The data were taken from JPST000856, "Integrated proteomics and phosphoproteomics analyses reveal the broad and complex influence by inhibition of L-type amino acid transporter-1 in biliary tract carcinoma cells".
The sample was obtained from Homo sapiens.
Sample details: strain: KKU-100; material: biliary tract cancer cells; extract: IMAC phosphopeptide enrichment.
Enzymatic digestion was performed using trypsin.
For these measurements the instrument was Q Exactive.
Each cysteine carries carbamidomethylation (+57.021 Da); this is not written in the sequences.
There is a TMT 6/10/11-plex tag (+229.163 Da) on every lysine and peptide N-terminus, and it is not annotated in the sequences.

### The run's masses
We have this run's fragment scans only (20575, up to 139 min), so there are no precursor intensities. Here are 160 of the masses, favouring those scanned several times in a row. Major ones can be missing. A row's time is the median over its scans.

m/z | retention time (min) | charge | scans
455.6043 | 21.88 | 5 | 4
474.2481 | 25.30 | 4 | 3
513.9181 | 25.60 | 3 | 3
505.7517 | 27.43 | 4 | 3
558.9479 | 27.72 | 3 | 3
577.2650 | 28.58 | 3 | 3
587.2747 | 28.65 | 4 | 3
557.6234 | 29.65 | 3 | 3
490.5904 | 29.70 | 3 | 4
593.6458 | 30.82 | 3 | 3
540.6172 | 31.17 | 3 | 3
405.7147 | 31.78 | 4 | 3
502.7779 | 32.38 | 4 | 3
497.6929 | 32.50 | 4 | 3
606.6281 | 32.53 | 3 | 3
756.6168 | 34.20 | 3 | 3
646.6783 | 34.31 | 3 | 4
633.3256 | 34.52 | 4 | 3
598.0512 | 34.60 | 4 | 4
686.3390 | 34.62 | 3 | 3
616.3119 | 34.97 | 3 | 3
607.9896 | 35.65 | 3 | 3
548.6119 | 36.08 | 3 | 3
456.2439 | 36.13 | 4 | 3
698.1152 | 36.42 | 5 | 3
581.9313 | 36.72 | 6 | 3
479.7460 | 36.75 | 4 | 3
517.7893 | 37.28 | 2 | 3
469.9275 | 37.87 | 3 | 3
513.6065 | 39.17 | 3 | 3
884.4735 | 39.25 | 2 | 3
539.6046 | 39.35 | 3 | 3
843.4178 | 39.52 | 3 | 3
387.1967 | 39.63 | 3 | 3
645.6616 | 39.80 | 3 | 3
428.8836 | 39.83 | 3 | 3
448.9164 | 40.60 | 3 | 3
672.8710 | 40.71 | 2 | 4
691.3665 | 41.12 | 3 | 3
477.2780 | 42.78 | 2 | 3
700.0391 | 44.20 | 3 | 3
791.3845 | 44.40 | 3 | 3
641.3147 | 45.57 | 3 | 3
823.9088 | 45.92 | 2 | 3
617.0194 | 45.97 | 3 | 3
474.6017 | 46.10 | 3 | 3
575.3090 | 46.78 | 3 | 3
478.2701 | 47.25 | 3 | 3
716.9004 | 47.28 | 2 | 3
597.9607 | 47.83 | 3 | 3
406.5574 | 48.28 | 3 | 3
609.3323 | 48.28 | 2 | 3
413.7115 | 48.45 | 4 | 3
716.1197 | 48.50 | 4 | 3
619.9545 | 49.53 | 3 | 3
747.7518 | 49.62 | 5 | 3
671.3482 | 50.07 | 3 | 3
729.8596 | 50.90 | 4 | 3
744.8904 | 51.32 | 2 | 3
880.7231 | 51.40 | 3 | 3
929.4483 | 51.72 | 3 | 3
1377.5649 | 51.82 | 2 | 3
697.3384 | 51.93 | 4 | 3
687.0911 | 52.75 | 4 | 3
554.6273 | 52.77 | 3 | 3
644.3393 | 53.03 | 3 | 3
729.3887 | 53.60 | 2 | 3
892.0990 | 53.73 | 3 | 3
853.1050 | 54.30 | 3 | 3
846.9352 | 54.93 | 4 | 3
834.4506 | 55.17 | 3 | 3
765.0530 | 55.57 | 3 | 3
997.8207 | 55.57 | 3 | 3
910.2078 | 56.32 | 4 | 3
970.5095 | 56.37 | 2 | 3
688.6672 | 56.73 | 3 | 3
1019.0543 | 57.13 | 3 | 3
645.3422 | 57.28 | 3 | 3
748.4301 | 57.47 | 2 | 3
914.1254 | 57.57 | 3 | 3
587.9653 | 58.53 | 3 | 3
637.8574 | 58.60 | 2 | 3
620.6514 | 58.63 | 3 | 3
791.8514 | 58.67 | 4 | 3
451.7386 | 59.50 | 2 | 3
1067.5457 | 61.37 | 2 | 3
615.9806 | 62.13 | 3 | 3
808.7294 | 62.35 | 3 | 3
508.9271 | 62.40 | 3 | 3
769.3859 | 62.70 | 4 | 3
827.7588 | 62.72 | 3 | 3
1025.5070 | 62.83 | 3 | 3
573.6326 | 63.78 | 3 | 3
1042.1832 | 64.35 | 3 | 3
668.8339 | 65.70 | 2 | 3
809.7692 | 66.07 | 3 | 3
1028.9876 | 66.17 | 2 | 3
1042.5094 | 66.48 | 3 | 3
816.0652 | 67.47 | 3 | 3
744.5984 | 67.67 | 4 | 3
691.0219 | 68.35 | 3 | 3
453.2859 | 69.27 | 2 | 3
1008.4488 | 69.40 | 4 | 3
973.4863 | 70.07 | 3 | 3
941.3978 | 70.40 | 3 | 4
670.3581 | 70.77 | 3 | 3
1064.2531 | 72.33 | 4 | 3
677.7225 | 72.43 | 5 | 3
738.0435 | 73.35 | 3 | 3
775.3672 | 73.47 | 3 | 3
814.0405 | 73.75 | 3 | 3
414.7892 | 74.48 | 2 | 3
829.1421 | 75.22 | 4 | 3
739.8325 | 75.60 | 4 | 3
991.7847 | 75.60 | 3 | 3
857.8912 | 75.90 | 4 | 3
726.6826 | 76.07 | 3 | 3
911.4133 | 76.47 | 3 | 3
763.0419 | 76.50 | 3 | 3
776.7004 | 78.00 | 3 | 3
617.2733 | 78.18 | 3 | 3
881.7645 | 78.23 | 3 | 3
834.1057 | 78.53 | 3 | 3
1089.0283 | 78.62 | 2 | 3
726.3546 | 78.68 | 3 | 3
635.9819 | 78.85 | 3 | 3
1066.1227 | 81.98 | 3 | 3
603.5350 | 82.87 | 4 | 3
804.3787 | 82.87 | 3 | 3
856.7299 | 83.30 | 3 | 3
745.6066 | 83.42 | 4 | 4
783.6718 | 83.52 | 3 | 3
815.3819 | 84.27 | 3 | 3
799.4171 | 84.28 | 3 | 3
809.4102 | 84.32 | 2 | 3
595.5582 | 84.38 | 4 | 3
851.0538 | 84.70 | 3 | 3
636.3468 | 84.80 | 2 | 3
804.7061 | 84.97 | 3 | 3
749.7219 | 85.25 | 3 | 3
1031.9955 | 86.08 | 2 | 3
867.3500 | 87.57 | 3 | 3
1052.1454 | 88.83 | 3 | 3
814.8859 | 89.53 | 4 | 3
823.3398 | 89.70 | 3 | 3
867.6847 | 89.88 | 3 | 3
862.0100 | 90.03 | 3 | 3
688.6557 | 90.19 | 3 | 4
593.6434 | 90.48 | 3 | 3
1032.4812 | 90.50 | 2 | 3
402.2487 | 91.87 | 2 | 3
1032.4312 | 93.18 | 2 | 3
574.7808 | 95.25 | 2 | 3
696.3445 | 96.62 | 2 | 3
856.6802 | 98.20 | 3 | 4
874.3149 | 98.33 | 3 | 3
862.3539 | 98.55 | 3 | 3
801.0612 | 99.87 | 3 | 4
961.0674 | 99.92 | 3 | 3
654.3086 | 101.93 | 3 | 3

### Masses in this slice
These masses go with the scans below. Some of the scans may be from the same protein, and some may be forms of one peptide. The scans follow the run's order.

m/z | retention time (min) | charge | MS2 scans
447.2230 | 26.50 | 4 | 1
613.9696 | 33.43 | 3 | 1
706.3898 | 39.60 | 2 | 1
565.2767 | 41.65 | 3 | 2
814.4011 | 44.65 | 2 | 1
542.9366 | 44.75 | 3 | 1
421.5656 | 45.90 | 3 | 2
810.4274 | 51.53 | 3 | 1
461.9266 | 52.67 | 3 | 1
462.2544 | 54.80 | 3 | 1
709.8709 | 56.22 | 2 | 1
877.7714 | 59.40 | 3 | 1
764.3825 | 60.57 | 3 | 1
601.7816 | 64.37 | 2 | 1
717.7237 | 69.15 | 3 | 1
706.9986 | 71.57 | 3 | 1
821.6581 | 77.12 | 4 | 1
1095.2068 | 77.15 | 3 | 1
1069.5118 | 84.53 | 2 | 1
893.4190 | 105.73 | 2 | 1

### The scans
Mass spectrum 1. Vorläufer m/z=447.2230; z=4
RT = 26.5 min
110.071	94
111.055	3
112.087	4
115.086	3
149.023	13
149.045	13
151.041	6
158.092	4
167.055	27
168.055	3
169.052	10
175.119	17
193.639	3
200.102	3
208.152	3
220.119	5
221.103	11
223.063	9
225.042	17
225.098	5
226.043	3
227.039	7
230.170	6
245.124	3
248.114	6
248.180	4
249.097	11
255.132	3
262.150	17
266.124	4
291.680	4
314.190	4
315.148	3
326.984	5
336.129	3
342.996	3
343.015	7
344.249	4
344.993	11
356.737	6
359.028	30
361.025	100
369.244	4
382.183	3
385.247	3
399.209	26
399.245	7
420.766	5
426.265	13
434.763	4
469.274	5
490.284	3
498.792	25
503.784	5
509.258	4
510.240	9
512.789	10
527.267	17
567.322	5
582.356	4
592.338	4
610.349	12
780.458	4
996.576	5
Labelled peaks: immonium H (110.071), immonium R-NH3 (112.087), y1-NH3 (158.092), y1 (175.119), b1++ (193.639), intact tag (230.170), y2-NH3 (245.124), y4-H2O++ (255.132), y2 (262.150), b4++ (314.190), y3-NH3 (382.183), y3 (399.209), b6++ (399.245), b2-NH3 (426.265), b7++ (434.763), b8-H3PO4++ (469.274), y4-H2O (509.258), y4-NH3 (510.240), b9-H3PO4++ (512.789), y4 (527.267), b4-NH3 (610.349), b6-NH3 (780.458)
Peptide call: RGPSLGAS[Phospho]SHQHSR
Match probability: 85%
Close rivals: RGPSLGASS[Phospho]HQHSR [10%]
These differ only in where the modification sits.

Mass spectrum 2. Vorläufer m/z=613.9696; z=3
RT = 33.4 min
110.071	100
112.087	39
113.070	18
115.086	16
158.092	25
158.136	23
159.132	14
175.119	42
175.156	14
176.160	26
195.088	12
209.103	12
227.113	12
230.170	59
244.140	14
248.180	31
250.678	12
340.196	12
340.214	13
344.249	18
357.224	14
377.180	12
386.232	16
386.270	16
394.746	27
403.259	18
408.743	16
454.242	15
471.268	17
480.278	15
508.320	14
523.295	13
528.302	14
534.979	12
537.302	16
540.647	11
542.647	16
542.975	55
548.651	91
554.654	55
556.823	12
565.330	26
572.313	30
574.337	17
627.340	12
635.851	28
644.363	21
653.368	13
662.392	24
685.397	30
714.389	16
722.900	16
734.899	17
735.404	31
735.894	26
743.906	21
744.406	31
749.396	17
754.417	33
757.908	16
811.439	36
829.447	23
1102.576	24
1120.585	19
Labelled peaks: immonium H (110.071), immonium R-NH3 (112.087), y1-NH3 (158.092), y1 (175.119), intact tag (230.170), y2-H3PO4 (244.140), b4-NH3++ (340.214), y3-H3PO4 (357.224), b1 (386.270), b5-NH3++ (408.743), y4-H3PO4 (471.268), b7-H3PO4++ (480.278), y5-H3PO4 (572.313), b10-H3PO4++ (644.363), y6-H3PO4 (685.397)
Peptide call: RRPGHGS[Phospho]LTNIS[Phospho]R
Match probability: 99%
Close rivals: -

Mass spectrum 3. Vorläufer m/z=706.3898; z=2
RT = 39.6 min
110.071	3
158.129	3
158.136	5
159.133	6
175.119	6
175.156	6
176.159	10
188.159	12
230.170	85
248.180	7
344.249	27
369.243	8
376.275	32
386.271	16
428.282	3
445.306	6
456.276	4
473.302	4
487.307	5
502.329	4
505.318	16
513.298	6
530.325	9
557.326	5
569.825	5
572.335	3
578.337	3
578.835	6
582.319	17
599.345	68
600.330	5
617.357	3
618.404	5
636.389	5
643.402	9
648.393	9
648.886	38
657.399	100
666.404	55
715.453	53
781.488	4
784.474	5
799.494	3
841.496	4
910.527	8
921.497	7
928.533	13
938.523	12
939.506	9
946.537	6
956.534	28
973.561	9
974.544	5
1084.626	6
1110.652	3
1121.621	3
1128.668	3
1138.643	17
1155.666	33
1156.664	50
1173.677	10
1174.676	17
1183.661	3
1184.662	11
Labelled peaks: intact tag (230.170), y1 (376.275), b1 (386.271), a2 (445.306), b2-NH3 (456.276), b2 (473.302), y2-H2O (487.307), a3 (502.329), y2 (505.318), b3-NH3 (513.298), b3 (530.325), b4-H3PO4 (599.345), y3 (618.404), p-H3PO4++ (657.399), y4 (715.453), y5-H3PO4 (784.474), y6-H3PO4 (841.496), y7-H3PO4 (928.533), b7-H3PO4 (938.523)
Peptide call: RSGS[Phospho]PLEK
Match probability: 99%
Close rivals: -

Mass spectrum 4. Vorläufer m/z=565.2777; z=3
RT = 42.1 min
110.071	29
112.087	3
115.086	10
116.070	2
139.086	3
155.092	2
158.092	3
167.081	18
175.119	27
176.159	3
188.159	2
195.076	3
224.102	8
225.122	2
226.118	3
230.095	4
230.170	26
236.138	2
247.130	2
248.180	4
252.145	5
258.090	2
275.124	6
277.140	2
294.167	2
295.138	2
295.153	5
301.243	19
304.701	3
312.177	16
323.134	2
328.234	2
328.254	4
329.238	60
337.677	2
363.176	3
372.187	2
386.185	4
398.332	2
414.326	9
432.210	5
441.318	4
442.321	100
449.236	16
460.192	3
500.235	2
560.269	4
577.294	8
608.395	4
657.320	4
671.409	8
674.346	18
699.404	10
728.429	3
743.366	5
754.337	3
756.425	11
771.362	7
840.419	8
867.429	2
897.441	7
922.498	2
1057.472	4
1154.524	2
Labelled peaks: immonium H (110.071), immonium R-NH3 (112.087), y1-NH3 (158.092), y1 (175.119), y3++ (225.122), internal PQ (226.118), internal PC-CO (230.095), intact tag (230.170), internal HH-CO (247.130), internal PC (258.090), internal HH (275.124), y2-H2O (294.167), y2-NH3 (295.153), a1 (301.243), y2 (312.177), b1 (329.238), y5++ (337.677), internal PQH (363.176), y6-H3PO4++ (372.187), a2 (414.326), y3-NH3 (432.210), b2 (442.321), y3 (449.236), internal PQHH (500.235), y4-NH3 (560.269), y4 (577.294), y5-NH3 (657.320), a4 (671.409), y5 (674.346), b4 (699.404), a5 (728.429), y6-H3PO4 (743.366), b5 (756.425), y7-H3PO4 (840.419), y8-H3PO4 (897.441), b7-H3PO4 (922.498), y9-H3PO4 (1057.472), y10-H3PO4 (1154.524)
Peptide call: VLPCGPS[Phospho]PQHHR
Match probability: 99%
Close rivals: -

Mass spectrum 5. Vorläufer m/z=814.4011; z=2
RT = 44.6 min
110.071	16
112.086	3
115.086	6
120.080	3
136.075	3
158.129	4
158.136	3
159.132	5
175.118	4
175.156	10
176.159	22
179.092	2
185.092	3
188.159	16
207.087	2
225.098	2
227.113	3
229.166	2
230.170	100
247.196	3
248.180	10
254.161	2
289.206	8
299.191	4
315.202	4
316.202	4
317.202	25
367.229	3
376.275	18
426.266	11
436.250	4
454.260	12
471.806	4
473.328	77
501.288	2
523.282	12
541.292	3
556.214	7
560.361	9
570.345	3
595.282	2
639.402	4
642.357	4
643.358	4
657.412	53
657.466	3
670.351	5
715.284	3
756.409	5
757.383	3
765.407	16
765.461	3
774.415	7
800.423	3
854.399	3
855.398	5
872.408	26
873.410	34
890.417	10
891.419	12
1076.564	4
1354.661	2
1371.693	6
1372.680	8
Labelled peaks: immonium H (110.071), immonium F (120.080), internal PS (185.092), internal HS-H2O (207.087), internal HS (225.098), intact tag (230.170), a1 (289.206), b1 (317.202), y1 (376.275), a2 (426.266), b2-H2O (436.250), b2 (454.260), y2 (473.328), b3-H2O (523.282), b3 (541.292), y3 (560.361), y4-H2O (639.402), y4 (657.412), b4-H2O (670.351), b5-H3PO4 (757.383), b6-H3PO4 (872.408), b6-H3PO4 iso1 (873.410)
Peptide call: SHSFS[Phospho]DPSPK at M+1
Match probability: 90%
Close rivals: SHS[Phospho]FSDPSPK at M+1 [10%]
These differ only in where the modification sits.

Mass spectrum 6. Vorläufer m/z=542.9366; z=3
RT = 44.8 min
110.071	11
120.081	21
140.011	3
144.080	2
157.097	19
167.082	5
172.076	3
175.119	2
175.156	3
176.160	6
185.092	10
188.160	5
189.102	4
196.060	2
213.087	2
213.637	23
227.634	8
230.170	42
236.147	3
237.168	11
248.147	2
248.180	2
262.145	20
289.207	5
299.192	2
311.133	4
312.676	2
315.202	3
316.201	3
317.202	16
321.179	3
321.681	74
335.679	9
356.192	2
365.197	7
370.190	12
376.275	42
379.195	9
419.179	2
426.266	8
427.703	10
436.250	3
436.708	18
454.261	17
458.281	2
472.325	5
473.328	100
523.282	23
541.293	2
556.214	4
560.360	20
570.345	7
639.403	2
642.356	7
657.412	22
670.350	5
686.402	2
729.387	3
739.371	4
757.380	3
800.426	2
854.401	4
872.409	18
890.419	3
Labelled peaks: immonium H (110.071), immonium F (120.081), internal PS-CO (157.097), internal PS-H2O (167.082), internal PS (185.092), internal DP (213.087), b2++ (227.634), intact tag (230.170), y2++ (237.168), b3-H3PO4++ (262.145), a1 (289.207), b3++ (311.133), b1 (317.202), b4-H3PO4++ (335.679), y1 (376.275), b5-H3PO4++ (379.195), b5-H2O++ (419.179), a2 (426.266), b2-H2O (436.250), b6-H3PO4++ (436.708), b2 (454.261), y2 (473.328), b3-H3PO4 (523.282), y3 (560.360), y4-H2O (639.403), y4 (657.412), b4-H3PO4 (670.350), b5-H3PO4 (757.380), b6-H3PO4 (872.409)
Peptide call: SHS[Phospho]FSDPSPK
Match probability: 98%
Close rivals: -

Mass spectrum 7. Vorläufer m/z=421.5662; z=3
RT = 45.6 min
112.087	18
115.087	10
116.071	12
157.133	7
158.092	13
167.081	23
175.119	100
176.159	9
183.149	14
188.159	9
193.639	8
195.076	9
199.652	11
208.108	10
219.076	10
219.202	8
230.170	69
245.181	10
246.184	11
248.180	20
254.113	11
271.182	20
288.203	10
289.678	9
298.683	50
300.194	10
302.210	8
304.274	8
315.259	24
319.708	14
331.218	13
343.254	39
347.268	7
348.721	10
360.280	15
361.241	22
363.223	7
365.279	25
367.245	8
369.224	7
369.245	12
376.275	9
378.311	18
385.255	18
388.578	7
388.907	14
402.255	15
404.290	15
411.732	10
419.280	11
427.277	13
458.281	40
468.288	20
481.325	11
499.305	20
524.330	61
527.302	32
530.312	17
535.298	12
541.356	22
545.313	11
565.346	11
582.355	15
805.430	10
Labelled peaks: immonium R-NH3 (112.087), y1-NH3 (158.092), y1 (175.119), intact tag (230.170), y4++ (271.182), a1 (315.259), y5++ (319.708), y2 (331.218), b1 (343.254), internal PIR (367.245), p-H3PO4+++ (388.907), y7-H3PO4++ (411.732), y3-NH3 (427.277), b2 (458.281), y4-NH3 (524.330), b3-H3PO4 (527.302), y4 (541.356)
Peptide call: IDS[Phospho]PPIRR
Match probability: 99%
Close rivals: -

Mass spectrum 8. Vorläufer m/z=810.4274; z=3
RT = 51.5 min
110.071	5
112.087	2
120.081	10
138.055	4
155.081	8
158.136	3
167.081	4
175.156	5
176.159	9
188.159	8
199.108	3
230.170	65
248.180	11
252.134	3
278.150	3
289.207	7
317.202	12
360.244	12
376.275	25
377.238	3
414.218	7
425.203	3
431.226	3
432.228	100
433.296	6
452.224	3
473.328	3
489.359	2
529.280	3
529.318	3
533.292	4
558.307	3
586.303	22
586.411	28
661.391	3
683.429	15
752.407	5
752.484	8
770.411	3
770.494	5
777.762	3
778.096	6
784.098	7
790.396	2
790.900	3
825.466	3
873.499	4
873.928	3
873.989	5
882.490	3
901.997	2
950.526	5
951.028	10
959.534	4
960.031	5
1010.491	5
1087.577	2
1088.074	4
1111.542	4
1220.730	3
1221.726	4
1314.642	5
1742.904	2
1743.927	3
Labelled peaks: immonium R-NH3 (112.087), internal PG (155.081), internal PT (199.108), intact tag (230.170), internal PGP (252.134), a1 (289.207), b1 (317.202), y1 (376.275), b2-H2O (414.218), internal PPTE (425.203), b2 (432.228), y2 (489.359), b3 (529.280), a4 (558.307), b4 (586.303), y3 (586.411), y10-H3PO4++ (661.391), y5-H3PO4 (752.484), p-H3PO4+++ (777.762), p-H3PO4+++ iso1 (778.096), b13++ (790.396), b13++ iso1 (790.900), y15-H3PO4++ (901.997), y16-H3PO4++ (950.526), y16-H3PO4++ iso1 (951.028), b8 (1010.491), b9 (1111.542), y9-H3PO4 (1220.730), y9-H3PO4 iso1 (1221.726)
Peptide call: SDPGPPTETPSQRPS[Phospho]PLK
Match probability: 65%
Close rivals: SDPGPPTETPS[Phospho]QRPSPLK [20%]; something else [15%]
These differ only in where the modification sits.

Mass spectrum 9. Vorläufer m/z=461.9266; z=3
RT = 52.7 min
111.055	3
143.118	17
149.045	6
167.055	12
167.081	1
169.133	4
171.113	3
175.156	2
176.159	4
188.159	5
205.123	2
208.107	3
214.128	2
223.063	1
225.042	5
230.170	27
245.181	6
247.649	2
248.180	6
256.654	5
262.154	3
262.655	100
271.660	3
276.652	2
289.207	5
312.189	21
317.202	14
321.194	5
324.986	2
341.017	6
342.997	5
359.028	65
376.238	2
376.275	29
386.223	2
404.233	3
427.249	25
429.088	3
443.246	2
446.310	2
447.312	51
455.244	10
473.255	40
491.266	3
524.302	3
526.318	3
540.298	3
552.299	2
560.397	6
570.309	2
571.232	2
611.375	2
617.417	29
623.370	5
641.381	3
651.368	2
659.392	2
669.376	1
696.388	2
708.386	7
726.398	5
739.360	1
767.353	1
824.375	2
Labelled peaks: intact tag (230.170), a1 (289.207), b1 (317.202), a2 (376.238), y1 (376.275), b2-H2O (386.223), b2 (404.233), y2 (447.312), b3-H3PO4 (473.255), y3 (560.397), b4-H3PO4 (570.309), b3 (571.232), y4 (617.417), b5-H3PO4 (669.376), b6-H3PO4 (726.398), a5 (739.360), b5 (767.353), b6 (824.375)
Peptide call: SSS[Phospho]PVGLAK
Match probability: 98%
Close rivals: -

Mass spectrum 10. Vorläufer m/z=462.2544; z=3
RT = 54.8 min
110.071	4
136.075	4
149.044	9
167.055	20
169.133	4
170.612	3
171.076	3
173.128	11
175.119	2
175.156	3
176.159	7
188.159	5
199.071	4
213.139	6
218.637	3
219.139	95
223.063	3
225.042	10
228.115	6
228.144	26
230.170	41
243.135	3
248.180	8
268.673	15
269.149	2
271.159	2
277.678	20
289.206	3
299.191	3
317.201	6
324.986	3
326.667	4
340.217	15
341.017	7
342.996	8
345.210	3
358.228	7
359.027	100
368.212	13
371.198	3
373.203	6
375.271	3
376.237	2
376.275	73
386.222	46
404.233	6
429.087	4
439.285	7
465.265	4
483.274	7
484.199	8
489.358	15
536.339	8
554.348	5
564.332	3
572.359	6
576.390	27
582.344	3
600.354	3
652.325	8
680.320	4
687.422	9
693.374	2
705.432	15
Labelled peaks: intact tag (230.170), a1 (289.206), b1 (317.201), y1 (376.275), b2-H3PO4 (386.222), b3-H3PO4 (483.274), b2 (484.199), y2 (489.358), y3 (576.390), b4-H3PO4 (582.344), a4 (652.325), b4 (680.320), y4-H2O (687.422), y4 (705.432)
Peptide call: SS[Phospho]PVESLK
Match probability: 98%
Close rivals: -

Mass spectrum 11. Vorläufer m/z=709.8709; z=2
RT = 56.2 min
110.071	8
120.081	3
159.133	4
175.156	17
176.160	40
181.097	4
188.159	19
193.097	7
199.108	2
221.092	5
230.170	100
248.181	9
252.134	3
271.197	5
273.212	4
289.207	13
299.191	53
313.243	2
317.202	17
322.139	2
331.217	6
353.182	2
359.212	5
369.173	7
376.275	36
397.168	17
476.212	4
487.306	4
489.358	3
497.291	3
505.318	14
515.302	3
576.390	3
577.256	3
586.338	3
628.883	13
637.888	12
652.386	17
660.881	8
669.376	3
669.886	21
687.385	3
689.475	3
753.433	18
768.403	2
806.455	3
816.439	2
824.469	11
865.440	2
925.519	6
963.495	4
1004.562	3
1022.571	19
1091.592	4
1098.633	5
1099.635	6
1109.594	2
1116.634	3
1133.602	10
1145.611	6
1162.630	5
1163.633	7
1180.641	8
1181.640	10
Labelled peaks: immonium F (120.081), intact tag (230.170), a1 (369.173), y1 (376.275), b1 (397.168), b2-H2O (476.212), y2-H2O (487.306), b3-H3PO4 (497.291), y2 (505.318), b3-H2O (577.256), y3 (652.386), p-H3PO4++ (660.881), b5-H3PO4 (669.376), y4 (753.433), y5-H2O (806.455), b6-H3PO4 (816.439), y5 (824.469), y6 (925.519), y7-H2O (1004.562), y7 (1022.571)
Peptide call: S[Phospho]PTATFEK
Match probability: 99%
Close rivals: -

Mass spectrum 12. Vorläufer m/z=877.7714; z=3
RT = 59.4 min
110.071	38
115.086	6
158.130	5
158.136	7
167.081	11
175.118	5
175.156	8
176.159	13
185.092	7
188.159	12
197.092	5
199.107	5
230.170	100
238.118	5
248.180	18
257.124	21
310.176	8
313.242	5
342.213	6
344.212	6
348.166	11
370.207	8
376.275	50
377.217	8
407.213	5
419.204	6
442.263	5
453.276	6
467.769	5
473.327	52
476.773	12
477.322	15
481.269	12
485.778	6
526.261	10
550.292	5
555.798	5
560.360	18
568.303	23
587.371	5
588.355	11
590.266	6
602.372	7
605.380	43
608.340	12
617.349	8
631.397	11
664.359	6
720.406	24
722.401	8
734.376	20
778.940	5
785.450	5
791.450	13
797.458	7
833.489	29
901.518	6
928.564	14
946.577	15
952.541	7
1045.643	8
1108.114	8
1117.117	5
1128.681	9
Labelled peaks: immonium H (110.071), intact tag (230.170), b1 (344.212), y1 (376.275), a2 (453.276), y2 (473.327), b2 (481.269), b3-H2O (550.292), y3 (560.360), b3 (568.303), y4 (631.397), b5-H3PO4 (734.376), y7 (928.564)
Peptide call: NHSPS[Phospho]PPVT[Phospho]PTGAAPSLASPK
Match probability: 75%
Close rivals: NHSPS[Phospho]PPVTPT[Phospho]GAAPSLASPK [10%]; something else [15%]
These differ only in where the modification sits.

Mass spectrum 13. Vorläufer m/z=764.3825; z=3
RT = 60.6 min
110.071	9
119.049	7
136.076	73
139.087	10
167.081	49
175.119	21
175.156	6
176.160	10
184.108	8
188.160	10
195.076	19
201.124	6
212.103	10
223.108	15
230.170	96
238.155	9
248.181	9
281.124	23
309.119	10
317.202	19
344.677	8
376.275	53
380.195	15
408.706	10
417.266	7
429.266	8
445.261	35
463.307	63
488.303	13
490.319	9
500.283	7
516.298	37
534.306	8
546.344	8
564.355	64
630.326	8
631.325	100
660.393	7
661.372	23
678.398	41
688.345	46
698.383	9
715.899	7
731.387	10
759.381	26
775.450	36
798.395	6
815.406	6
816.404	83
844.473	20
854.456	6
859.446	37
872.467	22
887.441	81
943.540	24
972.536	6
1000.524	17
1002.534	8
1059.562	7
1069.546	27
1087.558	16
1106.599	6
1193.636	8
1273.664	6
Labelled peaks: immonium Y (136.076), internal PN-CO (184.108), internal PN (212.103), intact tag (230.170), b1 (317.202), y1 (376.275), a2 (417.266), b2 (445.261), y2 (463.307), a3 (488.303), b3 (516.298), y3-H2O (546.344), y3 (564.355), b4 (631.325), y4-H2O (660.393), y4-NH3 (661.372), y4 (678.398), b5 (688.345), a6 (731.387), b6 (759.381), y5 (775.450), b7-H2O (798.395), b7 (816.404), y6-H2O (844.473), a8 (859.446), b8 (887.441), y7-H2O (943.540), a9 (972.536), b9 (1000.524), b10-H3PO4 (1069.546), y8-H2O (1106.599), y9-H3PO4 (1193.636)
Peptide call: SQAN[Deamidated]GAGALS[Phospho]YVSPNTSK
Match probability: 90%
Close rivals: -

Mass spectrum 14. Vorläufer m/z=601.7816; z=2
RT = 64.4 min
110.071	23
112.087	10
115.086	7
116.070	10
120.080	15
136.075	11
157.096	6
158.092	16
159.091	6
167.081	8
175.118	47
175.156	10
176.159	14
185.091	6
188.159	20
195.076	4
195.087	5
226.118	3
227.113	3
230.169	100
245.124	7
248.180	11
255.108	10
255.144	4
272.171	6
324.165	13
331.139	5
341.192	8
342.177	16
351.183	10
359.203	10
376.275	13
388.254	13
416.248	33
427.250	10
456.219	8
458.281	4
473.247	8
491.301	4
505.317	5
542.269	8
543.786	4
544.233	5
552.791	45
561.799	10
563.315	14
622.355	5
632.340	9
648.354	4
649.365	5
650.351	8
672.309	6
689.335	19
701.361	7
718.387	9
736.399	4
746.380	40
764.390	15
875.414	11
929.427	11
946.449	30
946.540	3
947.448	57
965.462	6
Labelled peaks: immonium R-NH3 (112.087), immonium F (120.080), y1-NH3 (158.092), immonium W (159.091), y1 (175.118), intact tag (230.169), y2-NH3 (245.124), y3-H2O (341.192), y3-NH3 (342.177), y3 (359.203), a1 (388.254), b1 (416.248), y4-NH3 (456.219), y4 (473.247), y5-H3PO4 (542.269), p-H3PO4++ (552.791), b2 (563.315), b3-H3PO4 (632.340), y6-H3PO4 (689.335), b4-H3PO4 (746.380)
Peptide call: WFS[Phospho]NPSR
Match probability: 99%
Close rivals: -

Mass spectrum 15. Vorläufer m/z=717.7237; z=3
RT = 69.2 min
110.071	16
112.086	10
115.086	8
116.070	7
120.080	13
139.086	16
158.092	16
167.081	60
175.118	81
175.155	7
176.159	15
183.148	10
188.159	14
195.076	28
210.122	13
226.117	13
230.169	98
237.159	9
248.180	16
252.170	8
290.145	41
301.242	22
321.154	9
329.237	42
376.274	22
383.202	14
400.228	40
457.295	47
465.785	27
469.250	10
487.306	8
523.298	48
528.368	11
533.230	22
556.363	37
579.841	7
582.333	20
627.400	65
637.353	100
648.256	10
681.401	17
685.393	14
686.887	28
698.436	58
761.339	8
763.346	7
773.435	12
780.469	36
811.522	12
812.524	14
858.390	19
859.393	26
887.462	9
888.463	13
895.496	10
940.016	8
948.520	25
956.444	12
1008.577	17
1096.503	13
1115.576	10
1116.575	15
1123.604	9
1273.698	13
Labelled peaks: immonium R-NH3 (112.086), y1-NH3 (158.092), y1 (175.118), intact tag (230.169), a1 (301.242), b1 (329.237), y3-NH3 (383.202), y3 (400.228), b4++ (465.785), y4-H3PO4 (469.250), b5++ (523.298), b6++ (579.841), y5-H3PO4 (582.333), b7++ (637.353), y6-H3PO4 (681.401), b8++ (686.887), y7-H3PO4 (780.469), y8-H3PO4 (895.496), y9-H3PO4 (1008.577), y10-H3PO4 (1123.604), b7 (1273.698)
Peptide call: VKEDDLDVVLS[Phospho]PQR
Match probability: 99%
Close rivals: -

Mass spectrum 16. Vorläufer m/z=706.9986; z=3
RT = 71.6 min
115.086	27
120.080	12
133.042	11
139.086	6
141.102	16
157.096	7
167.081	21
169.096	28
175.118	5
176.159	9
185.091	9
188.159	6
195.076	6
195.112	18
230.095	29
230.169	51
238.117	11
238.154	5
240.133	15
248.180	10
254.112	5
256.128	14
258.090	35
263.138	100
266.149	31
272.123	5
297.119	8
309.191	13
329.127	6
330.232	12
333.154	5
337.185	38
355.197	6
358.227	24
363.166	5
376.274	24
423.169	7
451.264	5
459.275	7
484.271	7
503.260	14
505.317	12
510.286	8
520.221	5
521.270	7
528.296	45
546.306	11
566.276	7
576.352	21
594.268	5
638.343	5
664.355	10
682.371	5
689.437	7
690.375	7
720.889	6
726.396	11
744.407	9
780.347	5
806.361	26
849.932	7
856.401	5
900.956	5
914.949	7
Labelled peaks: no ion series assigned
Peptide call: not identified

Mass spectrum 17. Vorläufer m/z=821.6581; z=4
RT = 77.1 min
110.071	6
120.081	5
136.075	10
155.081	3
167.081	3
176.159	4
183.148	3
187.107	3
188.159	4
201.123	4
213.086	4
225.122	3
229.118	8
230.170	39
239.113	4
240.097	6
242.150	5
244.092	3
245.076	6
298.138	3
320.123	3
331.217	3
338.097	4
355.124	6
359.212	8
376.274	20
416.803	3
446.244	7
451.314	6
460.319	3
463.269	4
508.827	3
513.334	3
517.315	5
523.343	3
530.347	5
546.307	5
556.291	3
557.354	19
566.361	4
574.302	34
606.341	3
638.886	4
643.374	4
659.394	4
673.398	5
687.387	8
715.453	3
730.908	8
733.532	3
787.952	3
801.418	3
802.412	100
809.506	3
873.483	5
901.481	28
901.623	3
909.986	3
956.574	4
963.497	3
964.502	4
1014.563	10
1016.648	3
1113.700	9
Labelled peaks: immonium Y (136.075), internal ID-CO (201.123), internal PD (213.086), internal ID (229.118), intact tag (230.170), internal QI (242.150), internal QD (244.092), internal DE (245.076), a1 (331.217), b1 (359.212), y1 (376.274), y3++ (416.803), b2 (446.244), y4-H3PO4++ (451.314), y5-H3PO4++ (508.827), a3 (546.307), b3-H2O (556.291), y6-H3PO4++ (557.354), b3 (574.302), y6++ (606.341), y7-H3PO4++ (638.886), a4 (659.394), b4 (687.387), y2 (733.532), b5 (802.412), a6 (873.483), b6 (901.481), y4-H3PO4 (901.623), b7 (1014.563), y5-H3PO4 (1016.648), y6-H3PO4 (1113.700)
Peptide call: ESQIDVLQQDELDS[Phospho]YPDS[Phospho]VKK
Match probability: 95%
Close rivals: -

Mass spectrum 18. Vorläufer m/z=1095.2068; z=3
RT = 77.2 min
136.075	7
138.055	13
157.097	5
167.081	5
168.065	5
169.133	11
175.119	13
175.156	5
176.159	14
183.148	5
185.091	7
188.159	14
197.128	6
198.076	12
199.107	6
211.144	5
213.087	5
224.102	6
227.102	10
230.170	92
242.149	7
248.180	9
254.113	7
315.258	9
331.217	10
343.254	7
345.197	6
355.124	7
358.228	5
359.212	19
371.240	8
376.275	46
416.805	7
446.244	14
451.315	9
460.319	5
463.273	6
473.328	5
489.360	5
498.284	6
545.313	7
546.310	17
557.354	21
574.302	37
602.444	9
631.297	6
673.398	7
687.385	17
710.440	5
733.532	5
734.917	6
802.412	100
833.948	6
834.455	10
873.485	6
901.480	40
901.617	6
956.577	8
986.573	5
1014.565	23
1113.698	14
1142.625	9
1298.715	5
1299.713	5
The same neutral mass as scan 17, in a different charge state and at about the same time. The peaks in common include that scan's b3, b4, b5, b6, b7, y1, y2 and y3++.
Labelled peaks: immonium Y (136.075), internal PD-CO (185.091), internal PD (213.087), intact tag (230.170), internal QI (242.149), a1 (331.217), b1 (359.212), y1 (376.275), y3++ (416.805), b2 (446.244), y4-H3PO4++ (451.315), a3 (546.310), y6-H3PO4++ (557.354), b3 (574.302), b4 (687.385), y2 (733.532), b5 (802.412), a6 (873.485), b6 (901.480), y4-H3PO4 (901.617), a7 (986.573), b7 (1014.565), y6-H3PO4 (1113.698), b8 (1142.625)
Peptide call: ESQIDVLQQDELDS[Phospho]YPDS[Phospho]VKK
Match probability: 60%
Close rivals: ESQIDVLQQDELDSY[Phospho]PDS[Phospho]VKK [35%]
These differ only in where the modification sits.

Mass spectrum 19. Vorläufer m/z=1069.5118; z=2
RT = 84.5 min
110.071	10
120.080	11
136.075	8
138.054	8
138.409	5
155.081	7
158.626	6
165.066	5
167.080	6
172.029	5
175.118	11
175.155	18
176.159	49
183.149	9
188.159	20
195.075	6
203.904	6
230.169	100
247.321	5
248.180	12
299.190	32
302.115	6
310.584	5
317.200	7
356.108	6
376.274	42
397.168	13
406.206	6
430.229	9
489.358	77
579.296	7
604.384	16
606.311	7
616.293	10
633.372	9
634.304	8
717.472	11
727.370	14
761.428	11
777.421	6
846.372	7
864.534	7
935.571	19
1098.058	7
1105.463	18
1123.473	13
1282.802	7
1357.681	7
Labelled peaks: immonium F (120.080), intact tag (230.169), y1 (376.274), b1 (397.168), b2-H3PO4 (430.229), y2 (489.358), y3 (604.384), b4-H3PO4 (616.293), y4 (717.472), y5 (864.534), y6 (935.571), b9-H3PO4 (1105.463)
Peptide call: S[Phospho]MGETESGDAFLDLK
Match probability: 75%
Close rivals: SMGET[Phospho]ESGDAFLDLK [20%]
These differ only in where the modification sits.

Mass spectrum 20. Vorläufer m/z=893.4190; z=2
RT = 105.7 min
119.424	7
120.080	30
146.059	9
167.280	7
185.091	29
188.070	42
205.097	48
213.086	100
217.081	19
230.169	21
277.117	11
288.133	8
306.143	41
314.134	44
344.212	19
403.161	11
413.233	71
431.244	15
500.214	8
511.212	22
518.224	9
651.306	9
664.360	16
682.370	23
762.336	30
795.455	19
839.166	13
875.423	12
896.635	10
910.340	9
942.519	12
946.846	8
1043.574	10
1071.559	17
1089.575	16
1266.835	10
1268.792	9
Labelled peaks: immonium F (120.080), internal PD-CO (185.091), y1 (205.097), internal PD (213.086), internal DT (217.081), intact tag (230.169), internal FE (277.117), y2-H2O (288.133), y2 (306.143), internal PDT (314.134), b1 (344.212), y3-H2O (403.161), b2-H3PO4 (413.233), y4-H2O (500.214), b2 (511.212), y4 (518.224), b5-H3PO4 (682.370), b5-H2O (762.336), b6-H3PO4 (795.455), b6-H2O (875.423), b7-H3PO4 (942.519), b8-H3PO4 (1071.559)
Peptide call: NS[Phospho]PATLFEVPDTW
Match probability: 95%
Close rivals: -

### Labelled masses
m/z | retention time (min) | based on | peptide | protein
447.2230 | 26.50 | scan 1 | RGPSLGAS[Phospho]SHQHSR (site uncertain) | CENPA
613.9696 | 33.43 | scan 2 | RRPGHGS[Phospho]LTNIS[Phospho]R | SRGAP1
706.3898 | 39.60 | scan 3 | RSGS[Phospho]PLEK | EIF4ENIF1
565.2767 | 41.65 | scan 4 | VLPCGPS[Phospho]PQHHR | FGD1
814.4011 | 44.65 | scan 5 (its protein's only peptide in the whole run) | SHSFS[Phospho]DPSPK at M+1 (site uncertain) | MAP4K4 (or a close relative) (rests on one peptide)
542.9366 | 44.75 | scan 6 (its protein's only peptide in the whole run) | SHS[Phospho]FSDPSPK | MAP4K4 (or a close relative) (rests on one peptide)
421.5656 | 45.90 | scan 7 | IDS[Phospho]PPIRR | SRGAP1
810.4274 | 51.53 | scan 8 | SDPGPPTETPSQRPS[Phospho]PLK (site uncertain) | FGD1
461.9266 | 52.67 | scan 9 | SSS[Phospho]PVGLAK | EIF4ENIF1
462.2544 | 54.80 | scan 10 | SS[Phospho]PVESLK | EIF4ENIF1
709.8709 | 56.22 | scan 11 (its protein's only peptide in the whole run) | S[Phospho]PTATFEK | GPBP1L1 (rests on one peptide)
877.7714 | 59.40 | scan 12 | NHSPS[Phospho]PPVT[Phospho]PTGAAPSLASPK (site uncertain) | NHSL1
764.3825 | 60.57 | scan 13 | SQAN[Deamidated]GAGALS[Phospho]YVSPNTSK | PARN
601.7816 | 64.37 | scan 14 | WFS[Phospho]NPSR | EIF4ENIF1
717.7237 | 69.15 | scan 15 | VKEDDLDVVLS[Phospho]PQR | EIF4ENIF1
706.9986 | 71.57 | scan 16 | unlabelled | -
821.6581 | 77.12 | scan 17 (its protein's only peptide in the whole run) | ESQIDVLQQDELDS[Phospho]YPDS[Phospho]VKK | NECTIN3 (rests on one peptide)
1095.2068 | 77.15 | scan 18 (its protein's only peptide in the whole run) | ESQIDVLQQDELDS[Phospho]YPDS[Phospho]VKK (site uncertain) | NECTIN3 (rests on one peptide)
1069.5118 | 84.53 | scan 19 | S[Phospho]MGETESGDAFLDLK (site uncertain) | EIF4ENIF1
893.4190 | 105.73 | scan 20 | NS[Phospho]PATLFEVPDTW | PARN

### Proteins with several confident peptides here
- Scans 2 and 7: 2 peptides of SLIT-ROBO Rho GTPase-activating protein 1 (SRGAP1, Q7Z6B7). These scans cover residues 911-923 and 930-937 of its 1085 residues.
- Scans 3, 9, 10, 14, 15 and 19: 6 peptides of Eukaryotic translation initiation factor 4E transporter (EIF4ENIF1, Q9NRA8). These scans cover residues 5-19, 77-84, 105-118, 135-142, 340-346 and 949-957 of its 985 residues.
- Scans 4 and 8: 2 peptides of FYVE, RhoGEF and PH domain-containing protein 1 (FGD1, P98174). These scans cover residues 76-87 and 135-152 of its 961 residues.
- Scans 13 and 20: 2 peptides of Poly(A)-specific ribonuclease PARN (PARN, O95453). These scans cover residues 151-168 and 627-639 of its 639 residues.